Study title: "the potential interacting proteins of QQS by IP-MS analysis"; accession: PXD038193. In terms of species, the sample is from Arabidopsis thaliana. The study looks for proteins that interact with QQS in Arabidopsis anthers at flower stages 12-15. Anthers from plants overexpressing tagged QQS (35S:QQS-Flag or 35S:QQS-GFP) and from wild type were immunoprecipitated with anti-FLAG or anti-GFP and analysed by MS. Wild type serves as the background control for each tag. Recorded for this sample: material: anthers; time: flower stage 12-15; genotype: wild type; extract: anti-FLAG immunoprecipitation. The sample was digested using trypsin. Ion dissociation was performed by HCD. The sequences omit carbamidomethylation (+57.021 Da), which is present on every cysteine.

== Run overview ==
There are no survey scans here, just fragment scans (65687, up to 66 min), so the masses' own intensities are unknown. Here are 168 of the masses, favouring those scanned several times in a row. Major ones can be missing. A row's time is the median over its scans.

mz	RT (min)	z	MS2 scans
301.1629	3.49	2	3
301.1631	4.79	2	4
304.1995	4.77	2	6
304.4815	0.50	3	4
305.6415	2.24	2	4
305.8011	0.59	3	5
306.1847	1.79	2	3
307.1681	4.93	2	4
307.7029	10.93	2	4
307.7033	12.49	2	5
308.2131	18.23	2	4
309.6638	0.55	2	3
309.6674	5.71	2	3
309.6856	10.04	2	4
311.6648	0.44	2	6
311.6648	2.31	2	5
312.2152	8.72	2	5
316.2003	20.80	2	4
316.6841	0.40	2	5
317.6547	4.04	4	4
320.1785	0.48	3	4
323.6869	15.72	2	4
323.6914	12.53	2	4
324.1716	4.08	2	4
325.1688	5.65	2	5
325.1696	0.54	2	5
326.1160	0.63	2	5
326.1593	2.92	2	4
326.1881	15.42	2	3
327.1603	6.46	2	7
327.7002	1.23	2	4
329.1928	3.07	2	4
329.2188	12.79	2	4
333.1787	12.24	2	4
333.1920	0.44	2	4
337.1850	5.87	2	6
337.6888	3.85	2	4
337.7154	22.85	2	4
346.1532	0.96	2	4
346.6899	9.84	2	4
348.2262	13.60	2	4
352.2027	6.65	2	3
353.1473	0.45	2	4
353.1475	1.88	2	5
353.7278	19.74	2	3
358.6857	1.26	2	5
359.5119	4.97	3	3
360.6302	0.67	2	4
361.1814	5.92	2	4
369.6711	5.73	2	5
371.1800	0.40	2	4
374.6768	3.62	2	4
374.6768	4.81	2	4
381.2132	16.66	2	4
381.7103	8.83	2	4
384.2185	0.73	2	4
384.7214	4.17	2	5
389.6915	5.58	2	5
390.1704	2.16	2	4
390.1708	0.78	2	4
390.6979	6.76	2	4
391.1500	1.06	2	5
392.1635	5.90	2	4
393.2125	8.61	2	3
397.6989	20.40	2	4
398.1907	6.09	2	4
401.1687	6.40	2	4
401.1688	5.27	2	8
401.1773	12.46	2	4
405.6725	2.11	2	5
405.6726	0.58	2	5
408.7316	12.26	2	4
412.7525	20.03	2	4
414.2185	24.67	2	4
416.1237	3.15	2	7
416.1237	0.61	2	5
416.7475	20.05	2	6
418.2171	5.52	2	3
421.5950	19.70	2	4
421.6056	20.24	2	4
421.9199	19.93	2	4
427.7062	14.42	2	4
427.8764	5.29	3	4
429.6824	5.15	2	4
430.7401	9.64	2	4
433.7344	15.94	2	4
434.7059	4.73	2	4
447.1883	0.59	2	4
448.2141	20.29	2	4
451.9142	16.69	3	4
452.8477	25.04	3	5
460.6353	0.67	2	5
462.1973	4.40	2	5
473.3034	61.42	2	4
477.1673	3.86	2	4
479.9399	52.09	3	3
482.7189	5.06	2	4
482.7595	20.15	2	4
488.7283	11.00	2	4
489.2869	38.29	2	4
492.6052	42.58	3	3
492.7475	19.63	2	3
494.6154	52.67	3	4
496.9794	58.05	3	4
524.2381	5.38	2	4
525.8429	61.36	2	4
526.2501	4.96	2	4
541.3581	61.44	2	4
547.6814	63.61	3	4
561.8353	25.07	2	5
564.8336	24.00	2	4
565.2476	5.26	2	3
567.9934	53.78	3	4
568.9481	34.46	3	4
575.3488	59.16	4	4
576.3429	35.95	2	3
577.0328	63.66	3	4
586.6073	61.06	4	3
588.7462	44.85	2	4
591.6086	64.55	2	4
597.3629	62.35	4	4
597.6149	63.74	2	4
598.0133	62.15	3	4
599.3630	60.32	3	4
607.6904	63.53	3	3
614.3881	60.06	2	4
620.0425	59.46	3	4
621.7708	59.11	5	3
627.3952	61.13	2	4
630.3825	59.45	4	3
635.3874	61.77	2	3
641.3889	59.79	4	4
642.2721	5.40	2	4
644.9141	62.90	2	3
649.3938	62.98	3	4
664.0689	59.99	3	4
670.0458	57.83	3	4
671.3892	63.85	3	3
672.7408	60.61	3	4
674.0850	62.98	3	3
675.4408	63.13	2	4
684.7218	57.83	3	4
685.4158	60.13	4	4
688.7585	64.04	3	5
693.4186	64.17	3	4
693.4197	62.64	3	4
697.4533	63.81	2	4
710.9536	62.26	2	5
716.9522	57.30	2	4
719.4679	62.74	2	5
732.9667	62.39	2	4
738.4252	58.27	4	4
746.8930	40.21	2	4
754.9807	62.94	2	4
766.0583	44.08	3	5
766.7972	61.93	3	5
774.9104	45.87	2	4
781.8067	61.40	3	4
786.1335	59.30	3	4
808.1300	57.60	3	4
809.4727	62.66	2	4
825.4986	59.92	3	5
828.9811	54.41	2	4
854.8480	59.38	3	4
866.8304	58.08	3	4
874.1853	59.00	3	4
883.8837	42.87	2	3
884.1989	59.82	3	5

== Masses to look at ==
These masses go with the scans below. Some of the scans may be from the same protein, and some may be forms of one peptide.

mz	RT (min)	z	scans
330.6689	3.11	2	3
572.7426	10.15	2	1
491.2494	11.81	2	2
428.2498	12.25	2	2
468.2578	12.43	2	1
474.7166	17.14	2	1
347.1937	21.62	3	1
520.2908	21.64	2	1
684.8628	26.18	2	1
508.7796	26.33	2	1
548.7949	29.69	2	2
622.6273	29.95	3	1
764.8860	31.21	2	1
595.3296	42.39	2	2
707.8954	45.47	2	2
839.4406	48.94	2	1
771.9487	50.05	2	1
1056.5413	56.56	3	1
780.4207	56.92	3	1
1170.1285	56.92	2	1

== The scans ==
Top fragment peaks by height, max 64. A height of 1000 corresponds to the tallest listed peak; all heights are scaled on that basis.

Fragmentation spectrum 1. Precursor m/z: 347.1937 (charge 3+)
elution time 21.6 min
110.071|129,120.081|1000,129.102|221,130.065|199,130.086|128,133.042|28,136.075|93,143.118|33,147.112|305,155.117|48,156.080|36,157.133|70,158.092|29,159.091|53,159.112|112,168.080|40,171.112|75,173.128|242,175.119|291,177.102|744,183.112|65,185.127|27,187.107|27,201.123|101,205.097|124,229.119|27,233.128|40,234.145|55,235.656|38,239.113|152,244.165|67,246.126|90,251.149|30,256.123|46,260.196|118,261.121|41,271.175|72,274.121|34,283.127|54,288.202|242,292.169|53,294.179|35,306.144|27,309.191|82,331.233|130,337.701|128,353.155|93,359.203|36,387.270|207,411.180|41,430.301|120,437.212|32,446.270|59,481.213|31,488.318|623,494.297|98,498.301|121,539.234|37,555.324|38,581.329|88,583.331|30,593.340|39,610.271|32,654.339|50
Match: THNWAVALK (almost certain, 99%)
From: Putative clathrin assembly protein At5g35200 (At5g35200, Q9LHS0)
Annotation: y(1) at 147.11 | y(2) at 260.20 | y(3) at 331.23 | y(4) at 430.30 | b(2) at 239.11 | b(3) at 353.16 | b(4) at 539.23 | b(5) at 610.27 | y(1)-H2O at 129.10 | y(1)-NH3 at 130.09 | imm. H at 110.07 | imm. W at 159.09

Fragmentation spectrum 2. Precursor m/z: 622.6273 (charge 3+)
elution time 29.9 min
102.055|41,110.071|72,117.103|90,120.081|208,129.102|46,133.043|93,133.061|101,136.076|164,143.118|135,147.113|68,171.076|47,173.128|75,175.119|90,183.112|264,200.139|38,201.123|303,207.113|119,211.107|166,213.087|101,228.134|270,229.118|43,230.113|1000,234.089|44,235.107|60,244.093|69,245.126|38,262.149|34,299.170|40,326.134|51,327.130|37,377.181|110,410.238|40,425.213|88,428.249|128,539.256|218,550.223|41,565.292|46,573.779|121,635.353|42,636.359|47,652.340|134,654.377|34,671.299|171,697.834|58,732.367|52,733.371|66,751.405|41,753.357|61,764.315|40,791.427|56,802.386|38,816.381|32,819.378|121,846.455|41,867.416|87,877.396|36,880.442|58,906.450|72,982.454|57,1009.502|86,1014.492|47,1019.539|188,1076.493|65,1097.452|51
Match: EVDQTFHEEVINYSR (almost certain, 99%)
From: Putative clathrin assembly protein At5g35200 (At5g35200, Q9LHS0)
Annotation: y(1) at 175.12 | y(2) at 262.15 | y(3) at 425.21 | y(4) at 539.26 | y(5) at 652.34 | y(6) at 751.41 | y(7) at 880.44 | y(9)²⁺ at 573.78 | y(11)²⁺ at 697.83 | y(13)²⁺ at 819.38 | b(2) at 229.12 | y(2)-NH3 at 245.13 | y(12)-NH3²⁺ at 753.36 | b(2)-H2O at 211.11 | b(3)-H2O at 326.13 | b(9)-H2O at 1097.45 | a(1) at 102.06 | a(2) at 201.12 | int QTF at 377.18 | imm. H at 110.07 | imm. F at 120.08 | imm. Y at 136.08

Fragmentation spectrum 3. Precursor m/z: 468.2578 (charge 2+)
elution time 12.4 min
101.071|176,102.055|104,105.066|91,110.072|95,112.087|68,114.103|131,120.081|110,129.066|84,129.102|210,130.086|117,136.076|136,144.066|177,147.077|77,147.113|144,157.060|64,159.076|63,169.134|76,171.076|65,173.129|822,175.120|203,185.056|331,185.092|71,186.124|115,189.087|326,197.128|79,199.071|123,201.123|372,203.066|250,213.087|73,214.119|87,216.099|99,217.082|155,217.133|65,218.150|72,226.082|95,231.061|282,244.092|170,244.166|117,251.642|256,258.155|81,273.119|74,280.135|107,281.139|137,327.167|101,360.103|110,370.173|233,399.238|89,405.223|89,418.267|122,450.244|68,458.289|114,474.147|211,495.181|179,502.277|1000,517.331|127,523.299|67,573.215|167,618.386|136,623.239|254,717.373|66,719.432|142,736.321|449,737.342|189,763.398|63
Match: DTTTVSLAK (almost certain, 99%)
From: Putative clathrin assembly protein At5g35200 (At5g35200, Q9LHS0)
Annotation: y(1) at 147.11 | y(2) at 218.15 | y(4) at 418.27 | y(5) at 517.33 | y(6) at 618.39 | y(7) at 719.43 | b(2) at 217.08 | y(1)-H2O at 129.10 | y(1)-NH3 at 130.09 | y(2)-NH3 at 201.12 | b(2)-H2O at 199.07 | a(2) at 189.09

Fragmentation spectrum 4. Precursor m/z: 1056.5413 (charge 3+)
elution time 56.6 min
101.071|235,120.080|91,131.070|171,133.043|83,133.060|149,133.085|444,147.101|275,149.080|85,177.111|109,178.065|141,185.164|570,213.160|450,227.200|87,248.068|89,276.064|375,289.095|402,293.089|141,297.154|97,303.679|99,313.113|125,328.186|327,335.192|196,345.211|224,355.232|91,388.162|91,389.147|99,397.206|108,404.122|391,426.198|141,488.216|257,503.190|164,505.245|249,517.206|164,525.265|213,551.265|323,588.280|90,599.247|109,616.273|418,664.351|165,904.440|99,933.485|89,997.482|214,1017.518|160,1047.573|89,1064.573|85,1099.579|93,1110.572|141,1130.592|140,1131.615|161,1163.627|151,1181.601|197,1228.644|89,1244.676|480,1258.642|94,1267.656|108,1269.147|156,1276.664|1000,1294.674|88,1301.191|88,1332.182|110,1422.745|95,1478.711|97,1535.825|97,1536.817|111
Match: VLDCQPEGAAVQNHIIQLALSM(ox)VISESTK (almost certain, 99%)
From: Putative clathrin assembly protein At5g35200 (At5g35200, Q9LHS0)
Annotation: y(3) at 335.19 | y(5) at 551.27 | y(6) at 664.35 | y(9) at 997.48 | y(10) at 1110.57 | y(11) at 1181.60 | y(12) at 1294.67 | y(13) at 1422.75 | y(14) at 1535.83 | y(20)²⁺ at 1099.58 | y(22)²⁺ at 1163.63 | y(24)²⁺ at 1276.66 | b(2) at 213.16 | b(3) at 328.19 | b(4) at 488.22 | b(5) at 616.27 | y(9)-CH4SO at 933.49 | y(22)-CH4SO²⁺ at 1131.62 | y(24)-CH4SO²⁺ at 1244.68 | y(24)-H2O²⁺ at 1267.66 | y(25)-NH3²⁺ at 1332.18 | b(5)-NH3 at 599.25 | a(2) at 185.16 | a(5) at 588.28 | int DC-CO at 248.07 | int DC at 276.06 | int CQ at 289.10 | int IIQ at 355.23 | int LDC at 389.15 | int DCQ at 404.12 | int PEGAA at 426.20 | int LDCQ at 517.21 | int PEGAAV at 525.27 | imm. Q at 101.07 | imm. C(cam) at 133.04 | y(14) iso1 at 1536.82

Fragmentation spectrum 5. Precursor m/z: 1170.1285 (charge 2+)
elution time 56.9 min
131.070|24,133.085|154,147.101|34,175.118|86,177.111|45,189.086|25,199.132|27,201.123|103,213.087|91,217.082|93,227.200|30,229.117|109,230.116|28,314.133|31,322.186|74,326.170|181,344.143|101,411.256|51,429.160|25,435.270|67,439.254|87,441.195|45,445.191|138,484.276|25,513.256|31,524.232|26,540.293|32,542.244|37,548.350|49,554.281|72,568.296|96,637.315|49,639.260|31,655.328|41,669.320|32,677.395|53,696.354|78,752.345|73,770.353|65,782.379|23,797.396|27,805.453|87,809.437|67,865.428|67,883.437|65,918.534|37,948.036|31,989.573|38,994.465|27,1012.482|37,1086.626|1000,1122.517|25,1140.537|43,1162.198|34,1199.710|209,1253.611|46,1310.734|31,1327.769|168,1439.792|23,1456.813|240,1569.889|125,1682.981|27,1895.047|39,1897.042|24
Match: DLDTPDLLEQLPALQELLFR (almost certain, 99%)
From: Putative clathrin assembly protein At5g35200 (At5g35200, Q9LHS0)
Annotation: y(1) at 175.12 | y(2) at 322.19 | y(3) at 435.27 | y(4) at 548.35 | y(5) at 677.40 | y(6) at 805.45 | y(7) at 918.53 | y(8) at 989.57 | y(9) at 1086.63 | y(10) at 1199.71 | y(11) at 1327.77 | y(12) at 1456.81 | y(13) at 1569.89 | y(14) at 1682.98 | y(16) at 1895.05 | y(16)²⁺ at 948.04 | b(2) at 229.12 | b(3) at 344.14 | b(4) at 445.19 | b(5) at 542.24 | b(7) at 770.35 | b(8) at 883.44 | b(9) at 1012.48 | b(10) at 1140.54 | b(11) at 1253.61 | y(11)-NH3 at 1310.73 | y(12)-NH3 at 1439.79 | b(5)-H2O at 524.23 | b(6)-H2O at 639.26 | b(7)-H2O at 752.35 | b(8)-H2O at 865.43 | b(9)-H2O at 994.47 | b(10)-H2O at 1122.52 | a(2) at 201.12 | int DT-CO at 189.09 | int PD at 213.09 | int DT at 217.08 | int DTP at 314.13 | int PDL at 326.17 | int DTPD at 429.16 | int PDLL at 439.25 | int LLEQ at 484.28 | int PDLLE at 568.30 | int PDLLEQ at 696.35

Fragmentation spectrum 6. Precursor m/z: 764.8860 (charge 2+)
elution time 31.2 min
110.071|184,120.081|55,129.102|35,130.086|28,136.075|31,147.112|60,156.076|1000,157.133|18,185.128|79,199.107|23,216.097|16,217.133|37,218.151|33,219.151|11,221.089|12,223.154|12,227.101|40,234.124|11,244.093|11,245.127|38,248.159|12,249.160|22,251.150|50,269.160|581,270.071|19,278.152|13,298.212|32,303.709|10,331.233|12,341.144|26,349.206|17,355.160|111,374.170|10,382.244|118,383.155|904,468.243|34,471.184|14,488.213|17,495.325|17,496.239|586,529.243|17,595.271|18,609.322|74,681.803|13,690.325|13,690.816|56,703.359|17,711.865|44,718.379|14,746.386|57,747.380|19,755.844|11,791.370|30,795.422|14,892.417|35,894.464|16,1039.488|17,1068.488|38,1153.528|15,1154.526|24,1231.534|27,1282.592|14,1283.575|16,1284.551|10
Match: IALYGSTVETTDMK (highly likely, 90%)
From: PITH domain-containing protein At3g04780 (At3g04780, Q9SQZ9)
Annotation: y(1) at 147.11 | y(2) at 278.15 | y(5) at 595.27 | y(10) at 1068.49 | y(11) at 1231.53 | b(2) at 185.13 | b(3) at 298.21 | y(1)-H2O at 129.10 | y(1)-NH3 at 130.09 | a(2) at 157.13 | imm. Y at 136.08
Another precursor seems to contribute: FPENFTGCQDLAK/2 at m/z 763.85, with y(2) at 218.15 | b(2) at 245.13 | y(3) at 331.23 | b(3) at 374.17 | b(4) at 488.21 | y(7) at 791.37 | y(8) at 892.42 | y(9) at 1039.49 | y(10) at 1153.53

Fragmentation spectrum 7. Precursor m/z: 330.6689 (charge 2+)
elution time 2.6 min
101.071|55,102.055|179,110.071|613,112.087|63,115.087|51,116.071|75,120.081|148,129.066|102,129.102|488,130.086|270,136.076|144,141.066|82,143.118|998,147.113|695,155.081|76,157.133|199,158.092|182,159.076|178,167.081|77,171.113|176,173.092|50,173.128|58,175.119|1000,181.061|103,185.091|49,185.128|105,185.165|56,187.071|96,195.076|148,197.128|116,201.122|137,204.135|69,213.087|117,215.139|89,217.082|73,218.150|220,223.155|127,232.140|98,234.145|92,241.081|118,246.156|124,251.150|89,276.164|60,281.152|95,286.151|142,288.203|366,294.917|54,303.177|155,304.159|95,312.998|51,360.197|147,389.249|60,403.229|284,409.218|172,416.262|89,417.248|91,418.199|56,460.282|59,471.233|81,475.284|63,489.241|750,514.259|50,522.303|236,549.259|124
Match: none found

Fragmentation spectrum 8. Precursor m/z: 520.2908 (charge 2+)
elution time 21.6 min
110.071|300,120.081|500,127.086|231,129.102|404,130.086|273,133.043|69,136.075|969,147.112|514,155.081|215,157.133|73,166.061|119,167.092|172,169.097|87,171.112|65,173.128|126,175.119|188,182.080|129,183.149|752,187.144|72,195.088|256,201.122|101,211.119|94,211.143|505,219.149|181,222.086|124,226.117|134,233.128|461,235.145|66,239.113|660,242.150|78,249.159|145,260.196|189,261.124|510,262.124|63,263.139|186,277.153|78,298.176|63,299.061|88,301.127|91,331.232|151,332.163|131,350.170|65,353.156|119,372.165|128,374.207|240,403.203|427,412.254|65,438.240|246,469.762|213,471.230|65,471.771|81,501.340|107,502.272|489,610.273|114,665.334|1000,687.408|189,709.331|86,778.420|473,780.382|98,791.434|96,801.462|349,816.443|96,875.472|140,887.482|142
The same neutral mass as scan 1, in a different charge state and at about the same time. Shared peaks include scan 1's b(2), b(3), b(5), y(1), y(2) and y(3).
Match: THNWAVALK (almost certain, 99%)
From: Putative clathrin assembly protein At5g35200 (At5g35200, Q9LHS0)
Annotation: y(1) at 147.11 | y(2) at 260.20 | y(3) at 331.23 | y(5) at 501.34 | y(6) at 687.41 | y(7) at 801.46 | y(8)²⁺ at 469.76 | b(2) at 239.11 | b(3) at 353.16 | b(5) at 610.27 | b(6) at 709.33 | b(7) at 780.38 | y(1)-H2O at 129.10 | y(1)-NH3 at 130.09 | a(2) at 211.12 | int AVA at 242.15 | int NWA at 372.17 | int NWAV at 471.23 | imm. H at 110.07

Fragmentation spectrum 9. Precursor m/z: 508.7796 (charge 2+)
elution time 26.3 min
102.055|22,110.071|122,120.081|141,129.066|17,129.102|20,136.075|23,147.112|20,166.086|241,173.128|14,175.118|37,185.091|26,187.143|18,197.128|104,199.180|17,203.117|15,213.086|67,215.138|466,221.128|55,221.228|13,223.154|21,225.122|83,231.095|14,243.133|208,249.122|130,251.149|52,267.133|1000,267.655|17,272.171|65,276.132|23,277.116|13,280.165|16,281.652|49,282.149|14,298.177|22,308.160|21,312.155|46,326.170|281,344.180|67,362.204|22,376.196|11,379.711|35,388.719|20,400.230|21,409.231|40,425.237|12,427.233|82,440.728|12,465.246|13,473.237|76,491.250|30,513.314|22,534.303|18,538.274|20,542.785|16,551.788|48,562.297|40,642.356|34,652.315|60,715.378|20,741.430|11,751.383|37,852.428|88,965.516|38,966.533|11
Match: GAFVEIAPGR (more likely than not, 75%) / something else (less likely, 25%)
From: Polyribonucleotide nucleotidyltransferase 1, chloroplastic (PNP1, Q8GZQ3), if the peptide is right
Annotation: y(1) at 175.12 | y(4) at 400.23 | y(5) at 513.31 | y(6) at 642.36 | y(7) at 741.43 | b(2) at 129.07 | b(3) at 276.13 | imm. E at 102.06 | imm. F at 120.08

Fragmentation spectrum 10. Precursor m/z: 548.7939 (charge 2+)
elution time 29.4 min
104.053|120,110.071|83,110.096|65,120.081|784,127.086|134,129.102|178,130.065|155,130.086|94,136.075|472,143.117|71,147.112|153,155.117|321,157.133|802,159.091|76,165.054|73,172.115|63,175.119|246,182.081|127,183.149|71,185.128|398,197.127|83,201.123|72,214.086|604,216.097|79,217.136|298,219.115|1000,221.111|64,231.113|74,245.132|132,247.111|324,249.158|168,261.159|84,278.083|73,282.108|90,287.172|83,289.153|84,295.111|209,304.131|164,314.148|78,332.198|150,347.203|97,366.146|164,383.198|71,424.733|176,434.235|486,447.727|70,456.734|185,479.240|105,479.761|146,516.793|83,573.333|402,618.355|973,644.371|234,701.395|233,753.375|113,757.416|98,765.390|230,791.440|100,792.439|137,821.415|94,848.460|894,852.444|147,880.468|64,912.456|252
Match: AIFM(ox)AISATR (almost certain, 99%)
From: Putative clathrin assembly protein At5g35200 (At5g35200, Q9LHS0)
Annotation: y(1) at 175.12 | y(3) at 347.20 | y(4) at 434.24 | y(6) at 618.36 | y(7) at 765.39 | y(7)²⁺ at 383.20 | y(8) at 912.46 | y(8)²⁺ at 456.73 | b(2) at 185.13 | b(3) at 332.20 | b(8) at 821.42 | y(7)-CH4SO at 701.40 | y(8)-CH4SO at 848.46 | y(8)-CH4SO²⁺ at 424.73 | y(8)-H2O²⁺ at 447.73 | a(2) at 157.13 | prec-CH4SO²⁺ at 516.79 | int FM(ox)A at 366.15 | imm. M at 104.05 | imm. F at 120.08

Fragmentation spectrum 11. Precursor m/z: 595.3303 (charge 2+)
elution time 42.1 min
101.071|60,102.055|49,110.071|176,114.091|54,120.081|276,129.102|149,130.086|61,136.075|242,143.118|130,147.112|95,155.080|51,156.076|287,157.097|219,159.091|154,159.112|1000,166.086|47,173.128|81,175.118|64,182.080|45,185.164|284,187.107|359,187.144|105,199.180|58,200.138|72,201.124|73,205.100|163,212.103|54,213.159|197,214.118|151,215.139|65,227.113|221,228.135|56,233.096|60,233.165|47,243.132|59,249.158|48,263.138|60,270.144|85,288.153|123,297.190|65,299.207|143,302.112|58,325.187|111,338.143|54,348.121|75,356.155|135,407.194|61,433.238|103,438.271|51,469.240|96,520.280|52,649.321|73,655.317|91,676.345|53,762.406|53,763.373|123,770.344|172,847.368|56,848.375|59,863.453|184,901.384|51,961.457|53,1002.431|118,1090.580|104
Match: VGGITLEIMEK (almost certain, 99%)
From: Polyribonucleotide nucleotidyltransferase 1, chloroplastic (PNP1, Q8GZQ3)
Annotation: y(1) at 147.11 | y(3) at 407.19 | y(4) at 520.28 | y(5) at 649.32 | y(6) at 762.41 | y(7) at 863.45 | y(10) at 1090.58 | b(2) at 157.10 | b(3) at 214.12 | y(1)-NH3 at 130.09 | a(2) at 129.10 | imm. E at 102.06

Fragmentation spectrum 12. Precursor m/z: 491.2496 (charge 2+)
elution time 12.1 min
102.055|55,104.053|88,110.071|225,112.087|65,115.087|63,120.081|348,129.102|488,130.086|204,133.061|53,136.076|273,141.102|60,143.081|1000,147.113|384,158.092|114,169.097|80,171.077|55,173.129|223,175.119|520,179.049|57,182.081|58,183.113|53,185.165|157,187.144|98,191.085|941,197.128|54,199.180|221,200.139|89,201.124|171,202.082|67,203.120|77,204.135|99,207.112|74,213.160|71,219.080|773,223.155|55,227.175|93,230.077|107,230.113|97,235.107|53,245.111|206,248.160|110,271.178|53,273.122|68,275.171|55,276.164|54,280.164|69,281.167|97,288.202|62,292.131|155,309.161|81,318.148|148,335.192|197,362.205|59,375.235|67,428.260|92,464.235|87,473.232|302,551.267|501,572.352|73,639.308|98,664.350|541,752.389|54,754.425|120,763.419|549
Against scan 4, this peptide measures about 2186.12 Da lighter. Shared peaks include that scan's y(3), y(5) and y(6).
Match: SMVISESTK (almost certain, 99%)
From: Putative clathrin assembly protein At5g35200 (At5g35200, Q9LHS0)
Annotation: y(1) at 147.11 | y(2) at 248.16 | y(3) at 335.19 | y(4) at 464.24 | y(5) at 551.27 | y(6) at 664.35 | y(7) at 763.42 | b(2) at 219.08 | b(3) at 318.15 | y(1)-H2O at 129.10 | y(1)-NH3 at 130.09 | a(2) at 191.09 | imm. E at 102.06 | imm. M at 104.05

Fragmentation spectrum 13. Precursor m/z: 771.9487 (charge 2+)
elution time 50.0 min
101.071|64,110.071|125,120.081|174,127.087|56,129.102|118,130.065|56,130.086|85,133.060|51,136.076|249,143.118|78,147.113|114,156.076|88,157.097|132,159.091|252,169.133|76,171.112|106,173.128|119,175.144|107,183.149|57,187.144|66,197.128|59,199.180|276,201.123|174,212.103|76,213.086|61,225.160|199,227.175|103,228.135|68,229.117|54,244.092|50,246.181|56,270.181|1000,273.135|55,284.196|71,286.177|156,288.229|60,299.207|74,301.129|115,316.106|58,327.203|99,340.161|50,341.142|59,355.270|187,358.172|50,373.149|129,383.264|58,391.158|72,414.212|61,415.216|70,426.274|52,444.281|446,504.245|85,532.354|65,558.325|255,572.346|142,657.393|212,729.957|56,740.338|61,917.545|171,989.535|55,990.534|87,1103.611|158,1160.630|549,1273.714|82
Match: VGLIGGEFIVNPTVK (almost certain, 99%)
From: Polyribonucleotide nucleotidyltransferase 1, chloroplastic (PNP1, Q8GZQ3)
Annotation: y(1) at 147.11 | y(2) at 246.18 | y(4) at 444.28 | y(5) at 558.33 | y(6) at 657.39 | y(8) at 917.55 | y(10) at 1103.61 | y(11) at 1160.63 | y(12) at 1273.71 | b(2) at 157.10 | b(3) at 270.18 | b(4) at 383.26 | y(1)-NH3 at 130.09 | y(4)-H2O at 426.27 | a(2) at 129.10 | a(4) at 355.27 | int GL-CO at 143.12 | int GL at 171.11 | int TV-CO at 173.13 | int LI-CO at 199.18 | int TV at 201.12 | int NP at 212.10 | int LI at 227.18 | int IGG at 228.14 | int GGE at 244.09 | int GLI at 284.20 | int IVN at 327.20 | int GGEF at 391.16 | imm. F at 120.08

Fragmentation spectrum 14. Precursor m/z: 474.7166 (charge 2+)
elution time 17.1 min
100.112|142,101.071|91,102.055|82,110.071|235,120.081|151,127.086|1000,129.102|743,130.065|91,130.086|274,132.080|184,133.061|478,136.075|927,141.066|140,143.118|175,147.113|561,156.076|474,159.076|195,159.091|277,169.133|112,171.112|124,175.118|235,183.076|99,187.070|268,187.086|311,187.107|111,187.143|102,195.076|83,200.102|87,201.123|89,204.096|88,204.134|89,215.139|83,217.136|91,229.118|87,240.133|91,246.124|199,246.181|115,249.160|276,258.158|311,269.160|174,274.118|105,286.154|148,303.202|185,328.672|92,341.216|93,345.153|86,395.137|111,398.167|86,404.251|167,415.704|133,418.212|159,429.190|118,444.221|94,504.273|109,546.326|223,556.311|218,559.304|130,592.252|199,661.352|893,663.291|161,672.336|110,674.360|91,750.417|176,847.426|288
Match: ADVAYCIH (highly likely, 90%)
From: Putative clathrin assembly protein At5g35200 (At5g35200, Q9LHS0) (or a close relative)
Annotation: y(1) at 156.08 | y(2) at 269.16 | y(3) at 429.19 | y(4) at 592.25 | y(5) at 663.29 | b(2) at 187.07 | a(2) at 159.08 | int AYC at 395.14 | imm. H at 110.07 | imm. Y at 136.08

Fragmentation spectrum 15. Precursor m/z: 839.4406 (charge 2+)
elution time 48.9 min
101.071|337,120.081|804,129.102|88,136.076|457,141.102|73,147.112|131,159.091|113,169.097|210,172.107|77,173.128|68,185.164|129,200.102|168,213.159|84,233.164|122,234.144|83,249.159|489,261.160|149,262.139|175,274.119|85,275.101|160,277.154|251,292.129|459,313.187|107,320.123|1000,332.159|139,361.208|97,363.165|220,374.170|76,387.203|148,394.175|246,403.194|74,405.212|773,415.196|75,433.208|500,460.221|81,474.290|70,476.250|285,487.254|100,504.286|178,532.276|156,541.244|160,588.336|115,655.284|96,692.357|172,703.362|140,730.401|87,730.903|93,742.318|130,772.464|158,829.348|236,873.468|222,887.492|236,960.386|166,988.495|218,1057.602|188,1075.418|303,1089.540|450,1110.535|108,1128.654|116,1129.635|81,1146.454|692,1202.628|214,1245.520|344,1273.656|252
Match: IYQALTDGIDNLVDK (almost certain, 99%)
From: Putative clathrin assembly protein At5g35200 (At5g35200, Q9LHS0)
Annotation: y(1) at 147.11 | y(2) at 262.14 | y(3) at 361.21 | y(4) at 474.29 | y(5) at 588.34 | y(6) at 703.36 | y(8) at 873.47 | y(9) at 988.50 | y(10) at 1089.54 | y(11) at 1202.63 | y(12) at 1273.66 | b(2) at 277.15 | b(3) at 405.21 | b(4) at 476.25 | y(1)-H2O at 129.10 | y(13)-H2O²⁺ at 692.36 | b(3)-H2O at 387.20 | a(2) at 249.16 | int QAL at 313.19 | int YQA at 363.17 | imm. Q at 101.07 | imm. Y at 136.08

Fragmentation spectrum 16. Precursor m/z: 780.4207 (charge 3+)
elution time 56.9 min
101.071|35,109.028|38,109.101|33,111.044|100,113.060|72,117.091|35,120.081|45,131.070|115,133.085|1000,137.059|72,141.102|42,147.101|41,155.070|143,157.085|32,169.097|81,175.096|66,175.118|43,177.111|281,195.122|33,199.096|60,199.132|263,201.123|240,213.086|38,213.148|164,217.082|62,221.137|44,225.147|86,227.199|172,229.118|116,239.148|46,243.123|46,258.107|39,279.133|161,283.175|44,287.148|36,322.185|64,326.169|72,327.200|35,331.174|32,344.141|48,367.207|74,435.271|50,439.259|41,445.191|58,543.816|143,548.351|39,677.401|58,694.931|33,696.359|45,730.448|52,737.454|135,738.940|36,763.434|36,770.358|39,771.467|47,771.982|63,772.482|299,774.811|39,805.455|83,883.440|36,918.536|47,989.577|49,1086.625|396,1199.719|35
The same neutral mass as scan 5, at another charge and at about the same time. The peaks in common include that scan's y(3), y(4), y(5), y(6), y(7), y(8), y(9) and y(10).
Match: DLDTPDLLEQLPALQELLFR (almost certain, 99%)
From: Putative clathrin assembly protein At5g35200 (At5g35200, Q9LHS0)
Annotation: y(1) at 175.12 | y(2) at 322.19 | y(3) at 435.27 | y(4) at 548.35 | y(5) at 677.40 | y(6) at 805.46 | y(7) at 918.54 | y(8) at 989.58 | y(9) at 1086.63 | y(9)²⁺ at 543.82 | y(10) at 1199.72 | b(2) at 229.12 | b(3) at 344.14 | b(4) at 445.19 | b(7) at 770.36 | b(8) at 883.44 | a(2) at 201.12 | int PDL at 326.17 | imm. Q at 101.07 | imm. F at 120.08

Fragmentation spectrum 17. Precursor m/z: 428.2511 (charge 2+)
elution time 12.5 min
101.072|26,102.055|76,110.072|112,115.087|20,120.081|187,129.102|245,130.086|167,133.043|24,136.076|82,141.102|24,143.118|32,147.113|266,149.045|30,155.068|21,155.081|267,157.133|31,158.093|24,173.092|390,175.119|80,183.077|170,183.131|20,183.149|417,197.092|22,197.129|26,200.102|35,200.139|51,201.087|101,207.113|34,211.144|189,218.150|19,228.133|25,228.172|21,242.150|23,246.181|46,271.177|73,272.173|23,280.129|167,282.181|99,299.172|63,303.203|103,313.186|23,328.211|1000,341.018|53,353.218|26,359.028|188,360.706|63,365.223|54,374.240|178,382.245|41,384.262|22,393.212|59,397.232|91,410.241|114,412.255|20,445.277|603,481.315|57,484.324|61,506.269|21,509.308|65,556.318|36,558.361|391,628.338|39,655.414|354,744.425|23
Match: EAPLAAGVK (almost certain, 99%)
From: Putative clathrin assembly protein At5g35200 (At5g35200, Q9LHS0)
Annotation: y(1) at 147.11 | y(2) at 246.18 | y(3) at 303.20 | y(4) at 374.24 | y(5) at 445.28 | y(6) at 558.36 | y(7) at 655.41 | y(7)²⁺ at 328.21 | b(2) at 201.09 | y(1)-H2O at 129.10 | y(1)-NH3 at 130.09 | y(2)-H2O at 228.17 | b(2)-H2O at 183.08 | b(3)-H2O at 280.13 | b(4)-H2O at 393.21 | a(1) at 102.06 | a(2) at 173.09 | int PL-CO at 183.15 | int AAG at 200.10 | int PL at 211.14 | int AGV at 228.13 | int APL at 282.18 | int AAGV at 299.17 | int LAAG at 313.19 | int APLA at 353.22 | int PLAAG at 410.24 | int PLAAGV at 509.31

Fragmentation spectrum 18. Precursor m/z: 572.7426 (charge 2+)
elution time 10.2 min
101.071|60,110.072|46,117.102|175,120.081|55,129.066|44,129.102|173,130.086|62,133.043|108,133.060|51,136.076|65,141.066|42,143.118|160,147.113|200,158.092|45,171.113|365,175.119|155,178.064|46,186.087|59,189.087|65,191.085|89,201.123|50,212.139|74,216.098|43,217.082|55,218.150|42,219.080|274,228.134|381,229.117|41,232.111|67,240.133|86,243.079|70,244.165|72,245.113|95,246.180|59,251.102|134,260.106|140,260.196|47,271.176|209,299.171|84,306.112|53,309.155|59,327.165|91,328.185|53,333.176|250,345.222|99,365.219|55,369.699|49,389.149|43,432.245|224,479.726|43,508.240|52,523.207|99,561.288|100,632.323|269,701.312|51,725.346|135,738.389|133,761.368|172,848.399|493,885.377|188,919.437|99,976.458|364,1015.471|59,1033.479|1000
Match: VCCGSSEFAK (highly likely, 90%)
From: Uric acid degradation bifunctional protein TTL (TTL, Q9LVM5)
Annotation: y(1) at 147.11 | y(2) at 218.15 | y(3) at 365.22 | y(7) at 725.35 | y(8) at 885.38 | y(9)²⁺ at 523.21 | b(2) at 260.11 | y(1)-H2O at 129.10 | y(1)-NH3 at 130.09 | y(2)-NH3 at 201.12 | a(2) at 232.11 | imm. F at 120.08 | imm. C(cam) at 133.04

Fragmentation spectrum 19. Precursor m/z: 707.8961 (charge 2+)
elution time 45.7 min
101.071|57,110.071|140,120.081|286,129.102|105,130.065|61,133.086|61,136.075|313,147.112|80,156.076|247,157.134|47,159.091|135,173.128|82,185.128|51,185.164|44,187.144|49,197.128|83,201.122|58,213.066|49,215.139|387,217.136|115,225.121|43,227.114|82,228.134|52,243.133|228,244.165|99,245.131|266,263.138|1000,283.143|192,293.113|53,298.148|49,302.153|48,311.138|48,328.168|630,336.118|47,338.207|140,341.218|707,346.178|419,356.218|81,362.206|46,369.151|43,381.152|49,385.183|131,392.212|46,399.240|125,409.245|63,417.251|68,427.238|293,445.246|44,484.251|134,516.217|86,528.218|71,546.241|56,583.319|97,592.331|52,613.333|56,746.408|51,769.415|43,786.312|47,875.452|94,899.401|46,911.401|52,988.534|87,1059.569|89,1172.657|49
Match: EILAIEYEIPPK (almost certain, 99%)
From: Putative clathrin assembly protein At5g35200 (At5g35200, Q9LHS0)
Annotation: y(1) at 147.11 | y(2) at 244.17 | y(3) at 341.22 | y(6) at 746.41 | y(7) at 875.45 | y(8) at 988.53 | y(9) at 1059.57 | y(10) at 1172.66 | b(2) at 243.13 | b(3) at 356.22 | y(1)-H2O at 129.10 | b(2)-H2O at 225.12 | b(3)-H2O at 338.21 | b(4)-H2O at 409.25 | a(2) at 215.14 | imm. Y at 136.08

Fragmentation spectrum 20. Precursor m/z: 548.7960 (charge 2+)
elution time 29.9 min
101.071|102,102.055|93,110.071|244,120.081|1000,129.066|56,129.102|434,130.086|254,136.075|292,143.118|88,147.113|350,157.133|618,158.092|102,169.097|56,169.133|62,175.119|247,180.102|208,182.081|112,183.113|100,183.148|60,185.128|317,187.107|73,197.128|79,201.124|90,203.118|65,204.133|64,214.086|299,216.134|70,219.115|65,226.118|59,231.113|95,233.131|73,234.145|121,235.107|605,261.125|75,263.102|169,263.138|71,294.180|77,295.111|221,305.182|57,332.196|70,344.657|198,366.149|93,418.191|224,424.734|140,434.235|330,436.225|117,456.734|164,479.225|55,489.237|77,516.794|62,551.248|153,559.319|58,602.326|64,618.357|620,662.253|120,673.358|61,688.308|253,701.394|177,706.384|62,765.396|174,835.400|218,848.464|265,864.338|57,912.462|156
The same precursor as scan 10. Recurring here: that scan's b(2), b(3), y(1), y(4), y(6), y(7), y(8) and y(8)²⁺.
Match: AIFM(ox)AISATR (almost certain, 99%)
From: Putative clathrin assembly protein At5g35200 (At5g35200, Q9LHS0)
Annotation: y(1) at 175.12 | y(4) at 434.24 | y(6) at 618.36 | y(7) at 765.40 | y(8) at 912.46 | y(8)²⁺ at 456.73 | b(2) at 185.13 | b(3) at 332.20 | y(1)-NH3 at 158.09 | y(7)-CH4SO at 701.39 | y(8)-CH4SO at 848.46 | y(8)-CH4SO²⁺ at 424.73 | a(2) at 157.13 | prec-CH4SO²⁺ at 516.79 | int FM(ox)A at 366.15 | imm. F at 120.08

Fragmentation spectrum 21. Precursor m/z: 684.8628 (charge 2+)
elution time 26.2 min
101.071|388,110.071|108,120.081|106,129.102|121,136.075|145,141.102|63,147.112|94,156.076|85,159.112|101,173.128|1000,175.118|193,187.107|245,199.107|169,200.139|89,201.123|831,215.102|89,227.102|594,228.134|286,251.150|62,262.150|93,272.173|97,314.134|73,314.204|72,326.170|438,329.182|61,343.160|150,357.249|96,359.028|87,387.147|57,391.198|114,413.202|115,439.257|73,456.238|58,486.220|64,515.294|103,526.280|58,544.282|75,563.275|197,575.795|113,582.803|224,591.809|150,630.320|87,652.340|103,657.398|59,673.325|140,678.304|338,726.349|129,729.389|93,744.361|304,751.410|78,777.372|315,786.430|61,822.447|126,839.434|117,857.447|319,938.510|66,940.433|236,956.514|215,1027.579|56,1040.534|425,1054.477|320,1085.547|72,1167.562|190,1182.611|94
Match: SLQPDVVDSGVPR (almost certain, 99%)
From: hypothetical protein (At2g05260, A0A178VX12)
Annotation: y(1) at 175.12 | y(2) at 272.17 | y(5) at 515.29 | y(6) at 630.32 | y(7) at 729.39 | y(10) at 1040.53 | b(2) at 201.12 | b(3) at 329.18 | y(11)-H2O²⁺ at 575.80 | a(2) at 173.13 | imm. Q at 101.07

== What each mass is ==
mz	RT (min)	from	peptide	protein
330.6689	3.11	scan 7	not assigned	-
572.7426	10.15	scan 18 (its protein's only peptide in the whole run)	VCCGSSEFAK	TTL (rests on one peptide)
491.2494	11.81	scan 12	SMVISESTK	At5g35200
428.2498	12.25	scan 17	EAPLAAGVK	At5g35200
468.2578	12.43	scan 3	DTTTVSLAK	At5g35200
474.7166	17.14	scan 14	ADVAYCIH	At5g35200 (or a close relative)
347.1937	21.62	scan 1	THNWAVALK	At5g35200
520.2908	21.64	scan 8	THNWAVALK	At5g35200
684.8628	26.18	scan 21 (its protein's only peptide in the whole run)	SLQPDVVDSGVPR	hypothetical protein (A0A178VX12) (rests on one peptide)
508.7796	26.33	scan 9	GAFVEIAPGR (uncertain)	PNP1, if the peptide is right
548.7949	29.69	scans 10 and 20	AIFM(ox)AISATR	At5g35200
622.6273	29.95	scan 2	EVDQTFHEEVINYSR	At5g35200
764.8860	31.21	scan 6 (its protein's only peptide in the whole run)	IALYGSTVETTDMK	At3g04780 (rests on one peptide)
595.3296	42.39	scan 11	VGGITLEIMEK	PNP1
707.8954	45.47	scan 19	EILAIEYEIPPK	At5g35200
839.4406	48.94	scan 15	IYQALTDGIDNLVDK	At5g35200
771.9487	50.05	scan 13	VGLIGGEFIVNPTVK	PNP1
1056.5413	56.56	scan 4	VLDCQPEGAAVQNHIIQLALSM(ox)VISESTK	At5g35200
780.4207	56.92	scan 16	DLDTPDLLEQLPALQELLFR	At5g35200
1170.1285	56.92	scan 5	DLDTPDLLEQLPALQELLFR	At5g35200

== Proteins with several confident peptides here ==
- Scans 1, 2, 3, 4, 5, 8, 10, 12, 14, 15, 16, 17, 19 and 20: 11 peptides of Putative clathrin assembly protein At5g35200 (At5g35200, Q9LHS0). These scans cover residues 20-28, 58-67, 70-77, 86-94, 105-119, 175-238, 302-310 and 323-334 of its 544 residues. 1 of the peptides could also come from a close relative.
- Scans 11 and 13: 2 peptides of Polyribonucleotide nucleotidyltransferase 1, chloroplastic (PNP1, Q8GZQ3). These scans cover residues 237-251 and 650-660 of its 922 residues. Scan 9 may belong here too.